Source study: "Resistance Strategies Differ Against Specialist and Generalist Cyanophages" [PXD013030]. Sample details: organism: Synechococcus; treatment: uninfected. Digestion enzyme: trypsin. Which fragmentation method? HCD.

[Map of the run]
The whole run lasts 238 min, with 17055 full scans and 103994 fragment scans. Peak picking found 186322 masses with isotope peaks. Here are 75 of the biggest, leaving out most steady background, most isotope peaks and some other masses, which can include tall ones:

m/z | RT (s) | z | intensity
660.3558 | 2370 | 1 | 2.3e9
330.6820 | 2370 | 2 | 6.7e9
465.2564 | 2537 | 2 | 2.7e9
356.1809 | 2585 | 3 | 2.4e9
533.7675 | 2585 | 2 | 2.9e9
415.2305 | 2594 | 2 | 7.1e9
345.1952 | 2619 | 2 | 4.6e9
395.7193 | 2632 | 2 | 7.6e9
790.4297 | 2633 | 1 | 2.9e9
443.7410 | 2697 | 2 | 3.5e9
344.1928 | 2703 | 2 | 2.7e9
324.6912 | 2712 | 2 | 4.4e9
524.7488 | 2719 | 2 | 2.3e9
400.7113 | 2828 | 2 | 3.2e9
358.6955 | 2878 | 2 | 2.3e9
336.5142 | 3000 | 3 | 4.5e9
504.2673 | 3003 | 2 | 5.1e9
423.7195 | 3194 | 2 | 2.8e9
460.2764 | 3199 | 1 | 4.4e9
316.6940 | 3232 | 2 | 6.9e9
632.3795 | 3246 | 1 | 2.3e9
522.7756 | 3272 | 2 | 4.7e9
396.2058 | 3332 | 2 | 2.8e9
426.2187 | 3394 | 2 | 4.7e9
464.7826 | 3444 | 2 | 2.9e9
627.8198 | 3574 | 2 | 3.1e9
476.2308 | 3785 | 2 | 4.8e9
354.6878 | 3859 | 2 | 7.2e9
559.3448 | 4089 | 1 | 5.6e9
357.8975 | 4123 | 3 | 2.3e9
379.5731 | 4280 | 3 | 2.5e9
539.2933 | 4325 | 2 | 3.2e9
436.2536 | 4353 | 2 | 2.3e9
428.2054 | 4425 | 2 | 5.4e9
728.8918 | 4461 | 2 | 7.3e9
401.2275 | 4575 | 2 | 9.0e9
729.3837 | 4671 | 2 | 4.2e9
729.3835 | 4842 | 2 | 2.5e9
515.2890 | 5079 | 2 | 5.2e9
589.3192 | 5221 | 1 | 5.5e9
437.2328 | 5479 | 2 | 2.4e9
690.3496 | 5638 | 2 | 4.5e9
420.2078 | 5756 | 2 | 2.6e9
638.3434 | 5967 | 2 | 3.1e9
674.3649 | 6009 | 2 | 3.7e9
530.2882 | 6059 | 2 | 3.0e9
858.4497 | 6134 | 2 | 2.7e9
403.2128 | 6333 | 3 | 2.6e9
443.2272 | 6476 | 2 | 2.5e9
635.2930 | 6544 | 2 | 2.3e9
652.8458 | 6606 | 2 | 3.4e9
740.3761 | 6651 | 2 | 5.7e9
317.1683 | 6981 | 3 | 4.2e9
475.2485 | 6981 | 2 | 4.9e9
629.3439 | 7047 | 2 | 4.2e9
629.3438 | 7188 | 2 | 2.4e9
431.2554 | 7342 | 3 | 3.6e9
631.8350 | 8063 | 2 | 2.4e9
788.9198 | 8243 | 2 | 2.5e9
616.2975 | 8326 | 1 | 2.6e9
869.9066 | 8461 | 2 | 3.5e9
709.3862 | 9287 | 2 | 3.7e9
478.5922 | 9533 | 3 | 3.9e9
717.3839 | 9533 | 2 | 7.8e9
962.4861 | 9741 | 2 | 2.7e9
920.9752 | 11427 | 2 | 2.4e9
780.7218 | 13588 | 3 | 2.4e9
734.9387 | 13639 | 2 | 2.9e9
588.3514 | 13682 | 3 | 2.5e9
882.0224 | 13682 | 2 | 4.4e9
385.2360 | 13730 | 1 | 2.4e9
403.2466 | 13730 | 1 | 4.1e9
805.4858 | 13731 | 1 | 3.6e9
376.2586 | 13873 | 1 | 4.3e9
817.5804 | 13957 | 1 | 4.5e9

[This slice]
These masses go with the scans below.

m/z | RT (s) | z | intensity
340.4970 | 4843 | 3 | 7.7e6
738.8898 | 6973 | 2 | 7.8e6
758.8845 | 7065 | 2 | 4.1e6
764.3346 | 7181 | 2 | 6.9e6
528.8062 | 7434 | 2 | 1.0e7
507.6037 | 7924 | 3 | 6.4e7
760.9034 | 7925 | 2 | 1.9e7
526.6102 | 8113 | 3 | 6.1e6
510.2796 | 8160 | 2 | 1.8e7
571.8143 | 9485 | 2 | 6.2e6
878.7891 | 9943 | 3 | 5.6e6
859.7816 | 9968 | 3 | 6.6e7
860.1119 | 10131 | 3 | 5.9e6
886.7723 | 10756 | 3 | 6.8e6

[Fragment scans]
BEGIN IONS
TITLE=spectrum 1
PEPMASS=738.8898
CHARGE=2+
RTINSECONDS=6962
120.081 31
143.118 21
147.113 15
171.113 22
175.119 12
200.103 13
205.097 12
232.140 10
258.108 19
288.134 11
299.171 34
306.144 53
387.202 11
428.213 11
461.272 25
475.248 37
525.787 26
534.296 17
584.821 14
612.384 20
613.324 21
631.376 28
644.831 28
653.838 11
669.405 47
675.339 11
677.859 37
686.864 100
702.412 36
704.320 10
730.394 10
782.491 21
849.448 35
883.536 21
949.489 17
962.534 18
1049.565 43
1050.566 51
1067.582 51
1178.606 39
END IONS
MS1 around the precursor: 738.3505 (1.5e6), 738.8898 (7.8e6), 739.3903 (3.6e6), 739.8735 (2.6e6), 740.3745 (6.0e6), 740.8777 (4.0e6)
Putative peptide: VAQESLM[+15.9949]AGLSQVK (confidence 0.99)
Peak labels: 143.118 [a(2)], 147.113 [y(1)], 171.113 [b(2)], 299.171 [b(3)], 428.213 [b(4)], 461.272 [y(4)], 631.376 [y(6)], 644.831 [y(12)-H2O 2+], 653.838 [y(12) 2+], 702.412 [y(7)], 849.448 [y(8)], 962.534 [y(9)], 1049.565 [y(10)], 1050.566 [y(10) 13C], 1178.606 [y(11)]

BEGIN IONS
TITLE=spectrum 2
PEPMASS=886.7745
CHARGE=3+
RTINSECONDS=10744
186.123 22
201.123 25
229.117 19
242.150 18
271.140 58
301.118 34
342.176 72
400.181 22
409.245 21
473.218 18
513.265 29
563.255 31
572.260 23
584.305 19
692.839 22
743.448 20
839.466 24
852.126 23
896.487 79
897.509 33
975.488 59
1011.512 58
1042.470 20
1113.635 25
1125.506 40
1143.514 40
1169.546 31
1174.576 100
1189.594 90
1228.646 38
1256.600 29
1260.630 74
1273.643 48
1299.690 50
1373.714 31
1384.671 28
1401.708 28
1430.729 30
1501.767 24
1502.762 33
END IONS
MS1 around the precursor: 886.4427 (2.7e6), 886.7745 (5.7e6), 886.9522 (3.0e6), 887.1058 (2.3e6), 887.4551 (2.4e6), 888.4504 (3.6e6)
Putative peptide: DLGKPEGSEETIQVYDGPYGLYVK at M+1 (confidence 0.90)
Peak labels: 186.123 [GK internal], 201.123 [a(2)], 229.117 [b(2)], 242.150 [IQ internal], 409.245 [y(3)], 563.255 [b(11)-H2O 2+], 572.260 [b(11) 2+], 692.839 [b(13) 2+], 839.466 [y(7)], 896.487 [y(8)], 1011.512 [y(9)], 1042.470 [b(10)], 1125.506 [b(11)-H2O], 1143.514 [b(11)], 1174.576 [y(10)], 1256.600 [b(12)], 1273.643 [y(11)], 1384.671 [b(13)], 1401.708 [y(12)]

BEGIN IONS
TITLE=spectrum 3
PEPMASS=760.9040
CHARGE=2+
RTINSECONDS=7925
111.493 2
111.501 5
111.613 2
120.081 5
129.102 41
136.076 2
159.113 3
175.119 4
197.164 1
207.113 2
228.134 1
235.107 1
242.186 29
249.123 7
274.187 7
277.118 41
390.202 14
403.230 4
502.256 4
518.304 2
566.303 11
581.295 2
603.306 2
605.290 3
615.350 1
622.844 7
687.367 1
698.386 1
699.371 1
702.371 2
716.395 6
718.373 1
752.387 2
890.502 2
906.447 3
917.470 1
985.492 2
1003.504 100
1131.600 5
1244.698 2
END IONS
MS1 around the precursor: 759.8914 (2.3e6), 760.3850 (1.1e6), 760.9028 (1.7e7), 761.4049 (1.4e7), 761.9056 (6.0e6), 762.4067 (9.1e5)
Putative peptide: FELKPSTISDEVR (confidence 0.98)
Peak labels: 120.081 [F immonium], 175.119 [y(1)], 242.186 [LK internal], 249.123 [a(2)], 274.187 [y(2)], 277.118 [b(2)], 390.202 [b(3)], 403.230 [y(3)], 502.256 [y(9) 2+], 566.303 [y(10) 2+], 605.290 [y(5)], 615.350 [b(5)], 622.844 [y(11) 2+], 687.367 [y(12) 2+], 718.373 [y(6)], 752.387 [p-NH3 2+], 906.447 [y(8)], 985.492 [y(9)-H2O], 1003.504 [y(9)], 1131.600 [y(10)]

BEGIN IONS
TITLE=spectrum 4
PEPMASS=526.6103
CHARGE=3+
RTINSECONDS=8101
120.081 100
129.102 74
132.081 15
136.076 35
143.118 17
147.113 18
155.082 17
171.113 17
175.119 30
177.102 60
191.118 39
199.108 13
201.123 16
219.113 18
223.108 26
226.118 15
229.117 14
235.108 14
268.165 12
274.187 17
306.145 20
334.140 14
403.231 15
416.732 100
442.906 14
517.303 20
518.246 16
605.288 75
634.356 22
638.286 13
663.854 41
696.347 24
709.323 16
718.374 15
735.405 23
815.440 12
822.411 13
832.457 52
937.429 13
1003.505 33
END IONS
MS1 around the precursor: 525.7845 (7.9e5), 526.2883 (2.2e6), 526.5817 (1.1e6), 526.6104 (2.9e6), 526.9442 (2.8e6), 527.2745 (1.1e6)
Against scan 3, this peptide measures about 57.02 Da heavier. The peaks in common include scan 3's y(1), y(2), y(3), y(5), y(6) and y(9). Moved by the same mass: that scan's b(2) to 334.140.
Putative peptide: [+57.0215]-FELKPSTISDEVR (confidence 0.60); else FE[+57.0215]LKPSTISDEVR (confidence 0.10)
Peak labels (first sequence): 120.081 [F immonium], 175.119 [y(1)], 177.102 [a(1)], 274.187 [y(2)], 306.145 [a(2)], 334.140 [b(2)], 403.231 [y(3)], 605.288 [y(5)], 718.374 [y(6)], 1003.505 [y(9)]

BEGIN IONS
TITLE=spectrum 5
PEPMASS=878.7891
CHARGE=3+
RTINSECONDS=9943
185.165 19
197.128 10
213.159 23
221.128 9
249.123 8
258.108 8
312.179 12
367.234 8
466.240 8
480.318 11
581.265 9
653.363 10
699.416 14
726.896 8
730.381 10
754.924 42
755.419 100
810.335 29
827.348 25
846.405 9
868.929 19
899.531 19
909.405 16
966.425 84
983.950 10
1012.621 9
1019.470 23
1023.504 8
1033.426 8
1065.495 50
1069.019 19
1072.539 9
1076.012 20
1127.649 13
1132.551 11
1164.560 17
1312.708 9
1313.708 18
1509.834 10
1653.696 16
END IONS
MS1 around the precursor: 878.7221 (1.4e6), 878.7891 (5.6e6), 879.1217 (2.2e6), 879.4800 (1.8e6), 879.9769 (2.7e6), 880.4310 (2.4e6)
Putative peptide: VILTAPGK[+57.0215]GDGVGTFVVGVNDDQYR (confidence 0.25); else VILTAPGKGD[+57.0215]GVGTFVVGVNDDQYR (confidence 0.10)
Peak labels (first sequence): 185.165 [a(2)], 213.159 [b(2)], 466.240 [y(3)], 480.318 [b(5)-H2O], 581.265 [y(4)], 653.363 [b(14)-H2O 2+], 726.896 [b(15)-H2O 2+], 810.335 [y(6)], 909.405 [y(7)], 966.425 [y(8)], 1065.495 [y(9)], 1069.019 [y(20) 2+], 1164.560 [y(10)]

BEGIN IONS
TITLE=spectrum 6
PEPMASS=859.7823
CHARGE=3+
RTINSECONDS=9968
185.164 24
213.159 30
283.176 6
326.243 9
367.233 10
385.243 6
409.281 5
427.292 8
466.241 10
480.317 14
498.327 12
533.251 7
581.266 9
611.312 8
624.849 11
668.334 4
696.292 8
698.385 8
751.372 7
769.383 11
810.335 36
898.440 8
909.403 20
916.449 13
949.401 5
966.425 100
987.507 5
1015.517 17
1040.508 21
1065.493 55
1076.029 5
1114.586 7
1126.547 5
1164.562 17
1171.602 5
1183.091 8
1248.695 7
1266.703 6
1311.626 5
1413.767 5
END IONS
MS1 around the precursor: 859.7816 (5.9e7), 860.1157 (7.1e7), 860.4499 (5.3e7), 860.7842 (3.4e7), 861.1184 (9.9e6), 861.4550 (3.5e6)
Putative peptide: VILTAPGKGDGVGTFVVGVNDDQYR (confidence 0.99)
Peak labels: 185.164 [a(2)], 213.159 [b(2)], 283.176 [PGK internal], 326.243 [b(3)], 409.281 [b(4)-H2O], 427.292 [b(4)], 466.241 [y(3)], 480.317 [b(5)-H2O], 498.327 [b(5)], 533.251 [y(9) 2+], 581.266 [y(4)], 624.849 [b(14)-H2O 2+], 696.292 [y(5)], 698.385 [b(15)-H2O 2+], 751.372 [y(22) 3+], 810.335 [y(6)], 909.403 [y(7)], 949.401 [y(8)-NH3], 966.425 [y(8)], 1040.508 [y(20) 2+], 1065.493 [y(9)], 1076.029 [y(21) 2+], 1126.547 [y(22) 2+], 1164.562 [y(10)], 1183.091 [y(23) 2+], 1248.695 [b(14)-H2O], 1266.703 [b(14)], 1311.626 [y(11)], 1413.767 [b(15)]

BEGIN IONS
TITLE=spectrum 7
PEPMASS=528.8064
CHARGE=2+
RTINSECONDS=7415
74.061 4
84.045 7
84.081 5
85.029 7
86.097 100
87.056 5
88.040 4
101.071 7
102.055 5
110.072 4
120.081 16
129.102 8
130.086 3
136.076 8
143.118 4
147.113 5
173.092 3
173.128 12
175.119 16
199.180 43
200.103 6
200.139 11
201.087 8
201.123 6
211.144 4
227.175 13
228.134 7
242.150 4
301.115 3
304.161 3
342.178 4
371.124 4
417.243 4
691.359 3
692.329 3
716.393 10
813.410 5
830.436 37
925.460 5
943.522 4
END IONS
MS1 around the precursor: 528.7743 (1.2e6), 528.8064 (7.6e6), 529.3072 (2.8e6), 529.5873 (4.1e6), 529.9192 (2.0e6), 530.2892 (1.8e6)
Putative peptide: LLNGELLER (confidence 0.99)
Peak labels: 84.045 [E-H2O immonium], 86.097 [L/I immonium], 87.056 [N immonium], 102.055 [E immonium], 175.119 [y(1)], 199.180 [a(2)], 200.139 [LN-CO internal], 227.175 [b(2)], 228.134 [LN internal], 301.115 [NGE internal], 304.161 [y(2)], 417.243 [y(3)], 716.393 [y(6)], 813.410 [y(7)-NH3], 830.436 [y(7)], 943.522 [y(8)]

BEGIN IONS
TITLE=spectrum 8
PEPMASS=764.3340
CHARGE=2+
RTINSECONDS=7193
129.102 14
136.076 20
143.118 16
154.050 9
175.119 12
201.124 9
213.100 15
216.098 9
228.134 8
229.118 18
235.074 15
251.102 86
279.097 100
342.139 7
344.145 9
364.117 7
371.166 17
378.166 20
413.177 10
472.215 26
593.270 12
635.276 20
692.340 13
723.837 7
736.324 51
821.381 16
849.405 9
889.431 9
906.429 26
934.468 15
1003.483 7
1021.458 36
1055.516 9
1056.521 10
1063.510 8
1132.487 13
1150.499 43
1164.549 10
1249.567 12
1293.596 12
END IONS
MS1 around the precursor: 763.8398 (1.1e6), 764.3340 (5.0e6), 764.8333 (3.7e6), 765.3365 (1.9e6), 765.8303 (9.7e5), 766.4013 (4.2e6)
Putative peptide: DYVEDGITYTGTHG (confidence 0.99)
Peak labels: 136.076 [Y immonium], 201.124 [VE-CO internal], 213.100 [y(2)], 229.118 [VE internal], 251.102 [a(2)], 279.097 [b(2)], 344.145 [VED internal], 371.166 [y(4)], 378.166 [b(3)], 472.215 [y(5)], 635.276 [y(6)], 736.324 [y(7)], 849.405 [y(8)], 906.429 [y(9)], 1021.458 [y(10)], 1132.487 [y(11)-H2O], 1150.499 [y(11)], 1249.567 [y(12)]

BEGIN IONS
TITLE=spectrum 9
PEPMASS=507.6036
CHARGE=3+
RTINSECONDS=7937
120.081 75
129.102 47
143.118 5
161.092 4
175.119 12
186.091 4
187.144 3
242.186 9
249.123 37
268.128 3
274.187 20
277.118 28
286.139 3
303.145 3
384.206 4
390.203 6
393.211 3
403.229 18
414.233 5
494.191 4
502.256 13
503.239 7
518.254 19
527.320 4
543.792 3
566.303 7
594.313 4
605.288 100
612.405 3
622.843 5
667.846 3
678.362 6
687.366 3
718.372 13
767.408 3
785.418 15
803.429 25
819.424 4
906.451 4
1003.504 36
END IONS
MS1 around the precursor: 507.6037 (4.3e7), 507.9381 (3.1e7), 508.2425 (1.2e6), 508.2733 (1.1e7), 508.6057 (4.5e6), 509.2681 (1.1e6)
Same neutral mass as scan 3, in a different charge state and at about the same time. The peaks in common include scan 3's y(5), y(6), y(8), y(9), y(9) 2+, y(10) 2+, y(11) 2+ and y(12) 2+.
Putative peptide: FELKPSTISDEVR (confidence 0.99)
Peak labels: 120.081 [F immonium], 175.119 [y(1)], 242.186 [LK internal], 249.123 [a(2)], 268.128 [PST-H2O internal], 274.187 [y(2)], 277.118 [b(2)], 286.139 [PST internal], 303.145 [y(5) 2+], 390.203 [b(3)], 393.211 [b(7)-H2O 2+], 403.229 [y(3)], 414.233 [KPST internal], 502.256 [y(9) 2+], 518.254 [y(4)], 566.303 [y(10) 2+], 605.288 [y(5)], 622.843 [y(11) 2+], 678.362 [y(12)-H2O 2+], 687.366 [y(12) 2+], 718.372 [y(6)], 785.418 [b(7)-H2O], 803.429 [b(7)], 819.424 [y(7)], 906.451 [y(8)], 1003.504 [y(9)]

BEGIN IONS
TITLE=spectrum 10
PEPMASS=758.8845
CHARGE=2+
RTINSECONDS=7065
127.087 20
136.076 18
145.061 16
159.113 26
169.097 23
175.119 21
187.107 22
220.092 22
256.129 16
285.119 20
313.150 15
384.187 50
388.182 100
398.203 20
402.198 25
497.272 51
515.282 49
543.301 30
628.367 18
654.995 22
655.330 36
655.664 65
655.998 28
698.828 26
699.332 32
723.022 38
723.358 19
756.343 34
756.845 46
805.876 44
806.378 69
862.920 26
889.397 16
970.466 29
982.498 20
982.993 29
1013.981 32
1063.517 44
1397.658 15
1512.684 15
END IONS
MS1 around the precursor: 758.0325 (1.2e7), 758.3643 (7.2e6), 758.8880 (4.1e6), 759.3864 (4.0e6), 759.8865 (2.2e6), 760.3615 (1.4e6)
Putative peptide: SAATALIGQTNTPASGG (confidence 0.90)
Peak labels: 220.092 [y(3)], 256.129 [PAS internal], 313.150 [b(4)-H2O], 384.187 [b(5)-H2O], 388.182 [y(5)], 402.198 [b(5)], 497.272 [b(6)-H2O], 515.282 [b(6)], 628.367 [b(7)], 889.397 [y(10)]

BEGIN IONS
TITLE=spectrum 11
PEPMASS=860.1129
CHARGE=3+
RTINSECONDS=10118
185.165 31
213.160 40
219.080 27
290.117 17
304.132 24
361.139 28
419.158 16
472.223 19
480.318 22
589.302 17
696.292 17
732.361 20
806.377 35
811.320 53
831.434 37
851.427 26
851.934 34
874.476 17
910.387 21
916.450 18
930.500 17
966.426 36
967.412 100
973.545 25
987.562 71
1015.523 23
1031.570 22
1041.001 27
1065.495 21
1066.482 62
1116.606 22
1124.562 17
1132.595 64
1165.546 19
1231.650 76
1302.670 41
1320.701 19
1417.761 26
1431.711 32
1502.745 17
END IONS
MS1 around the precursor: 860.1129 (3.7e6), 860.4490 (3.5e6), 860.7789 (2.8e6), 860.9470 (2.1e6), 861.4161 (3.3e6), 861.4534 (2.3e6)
Against scan 6, this peptide measures about 0.99 Da heavier. Shared peaks include that scan's b(2) and y(5). Shifted by that mass: that scan's y(6) to 811.320, y(7) to 910.387, y(8) to 967.412, y(9) to 1066.482, y(10) to 1165.546.
Putative peptide: VILTAPGKGDGVGTFVVGVN[+0.9840]DDQYR (confidence 0.85)
Peak labels: 185.165 [a(2)], 213.160 [b(2)], 480.318 [b(5)-H2O], 696.292 [y(5)], 811.320 [y(6)], 910.387 [y(7)], 967.412 [y(8)], 1041.001 [y(20) 2+], 1066.482 [y(9)], 1165.546 [y(10)]

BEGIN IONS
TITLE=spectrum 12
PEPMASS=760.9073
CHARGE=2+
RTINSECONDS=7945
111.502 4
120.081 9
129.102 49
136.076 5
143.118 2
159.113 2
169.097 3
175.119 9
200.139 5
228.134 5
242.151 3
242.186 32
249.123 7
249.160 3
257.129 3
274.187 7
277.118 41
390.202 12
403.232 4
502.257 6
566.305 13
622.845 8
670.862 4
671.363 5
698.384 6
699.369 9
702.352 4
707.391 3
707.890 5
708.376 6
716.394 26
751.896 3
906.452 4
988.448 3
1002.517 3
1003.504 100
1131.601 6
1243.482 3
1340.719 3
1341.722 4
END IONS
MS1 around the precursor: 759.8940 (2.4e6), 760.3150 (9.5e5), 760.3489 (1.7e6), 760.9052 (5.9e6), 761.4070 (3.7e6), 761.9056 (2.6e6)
The same precursor as scan 3 and at about the same time. The peaks in common include scan 3's y(2), y(3), y(8), y(9), y(9) 2+, y(10), y(10) 2+ and y(11) 2+.
Putative peptide: FELKPSTISDEVR (confidence 0.90)
Peak labels: 120.081 [F immonium], 175.119 [y(1)], 242.186 [LK internal], 249.123 [a(2)], 274.187 [y(2)], 277.118 [b(2)], 390.202 [b(3)], 403.232 [y(3)], 502.257 [y(9) 2+], 566.305 [y(10) 2+], 622.845 [y(11) 2+], 751.896 [p-H2O 2+], 906.452 [y(8)], 1003.504 [y(9)], 1131.601 [y(10)]

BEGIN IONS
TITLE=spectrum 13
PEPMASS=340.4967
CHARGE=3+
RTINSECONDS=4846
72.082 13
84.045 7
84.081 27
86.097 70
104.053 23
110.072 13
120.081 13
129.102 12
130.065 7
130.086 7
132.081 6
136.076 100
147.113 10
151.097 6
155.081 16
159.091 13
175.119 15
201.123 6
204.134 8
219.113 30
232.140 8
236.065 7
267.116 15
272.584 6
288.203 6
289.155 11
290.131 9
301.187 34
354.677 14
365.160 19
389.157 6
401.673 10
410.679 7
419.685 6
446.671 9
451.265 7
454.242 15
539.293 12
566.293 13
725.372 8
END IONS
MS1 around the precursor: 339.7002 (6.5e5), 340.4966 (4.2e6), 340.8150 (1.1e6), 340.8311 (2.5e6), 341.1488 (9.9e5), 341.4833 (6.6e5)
Putative peptide: YMWTHPGK (confidence 0.99)
Peak labels: 84.081 [K-NH3 immonium], 104.053 [M immonium], 110.072 [H immonium], 129.102 [y(1)-H2O], 130.086 [y(1)-NH3], 136.076 [Y immonium], 147.113 [y(1)], 151.097 [y(3) 2+], 155.081 [PG internal], 159.091 [W immonium], 204.134 [y(2)], 267.116 [a(2)], 301.187 [y(3)], 354.677 [y(6)-NH3 2+], 539.293 [y(5)], 725.372 [y(6)]

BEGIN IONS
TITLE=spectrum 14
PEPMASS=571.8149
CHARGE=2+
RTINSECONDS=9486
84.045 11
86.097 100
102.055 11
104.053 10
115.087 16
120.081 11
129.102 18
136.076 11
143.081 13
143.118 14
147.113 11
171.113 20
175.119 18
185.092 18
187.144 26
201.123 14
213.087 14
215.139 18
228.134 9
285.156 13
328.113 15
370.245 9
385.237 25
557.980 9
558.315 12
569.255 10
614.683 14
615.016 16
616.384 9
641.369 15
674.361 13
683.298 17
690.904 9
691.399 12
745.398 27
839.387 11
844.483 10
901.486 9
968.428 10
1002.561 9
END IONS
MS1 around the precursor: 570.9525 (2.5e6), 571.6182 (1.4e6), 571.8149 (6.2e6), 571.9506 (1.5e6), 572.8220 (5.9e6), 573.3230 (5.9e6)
Putative peptide: LGAGVAWLEAR (confidence 0.90)
Peak labels: 84.045 [E-H2O immonium], 86.097 [L/I immonium], 102.055 [E immonium], 143.118 [a(2)], 171.113 [b(2)], 175.119 [y(1)], 228.134 [AGV internal], 285.156 [GAGV internal], 674.361 [y(5)], 745.398 [y(6)], 901.486 [y(8)]

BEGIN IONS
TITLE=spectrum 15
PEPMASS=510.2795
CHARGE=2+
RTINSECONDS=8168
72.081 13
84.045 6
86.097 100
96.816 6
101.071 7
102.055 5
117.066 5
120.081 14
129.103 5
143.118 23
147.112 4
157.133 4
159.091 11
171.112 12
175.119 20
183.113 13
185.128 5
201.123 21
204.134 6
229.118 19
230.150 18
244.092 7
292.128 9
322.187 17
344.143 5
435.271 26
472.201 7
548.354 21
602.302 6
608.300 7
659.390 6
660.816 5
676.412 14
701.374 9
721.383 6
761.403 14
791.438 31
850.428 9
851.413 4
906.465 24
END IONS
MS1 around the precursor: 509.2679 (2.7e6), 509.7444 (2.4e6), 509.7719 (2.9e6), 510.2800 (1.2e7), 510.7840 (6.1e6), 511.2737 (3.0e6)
Putative peptide: LDDQIIFR (confidence 0.99)
Peak labels: 84.045 [Q-NH3 immonium], 86.097 [L/I immonium], 101.071 [Q immonium], 120.081 [F immonium], 175.119 [y(1)], 201.123 [a(2)], 229.118 [b(2)], 244.092 [DQ internal], 322.187 [y(2)], 344.143 [b(3)], 435.271 [y(3)], 472.201 [b(4)], 548.354 [y(4)], 659.390 [y(5)-NH3], 676.412 [y(5)], 791.438 [y(6)], 906.465 [y(7)]

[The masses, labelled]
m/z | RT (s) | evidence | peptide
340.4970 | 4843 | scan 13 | YMWTHPGK
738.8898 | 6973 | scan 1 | VAQESLM[+15.9949]AGLSQVK
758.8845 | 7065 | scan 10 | SAATALIGQTNTPASGG
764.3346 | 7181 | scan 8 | DYVEDGITYTGTHG
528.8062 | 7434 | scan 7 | LLNGELLER
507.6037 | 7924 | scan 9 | FELKPSTISDEVR
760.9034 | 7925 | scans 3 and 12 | FELKPSTISDEVR
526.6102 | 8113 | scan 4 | [+57.0215]-FELKPSTISDEVR (uncertain)
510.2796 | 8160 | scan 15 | LDDQIIFR
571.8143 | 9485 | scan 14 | LGAGVAWLEAR
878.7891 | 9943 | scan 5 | VILTAPGK[+57.0215]GDGVGTFVVGVNDDQYR (only a guess)
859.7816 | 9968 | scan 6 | VILTAPGKGDGVGTFVVGVNDDQYR
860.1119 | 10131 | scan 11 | VILTAPGKGDGVGTFVVGVN[+0.9840]DDQYR
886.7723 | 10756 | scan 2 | DLGKPEGSEETIQVYDGPYGLYVK at M+1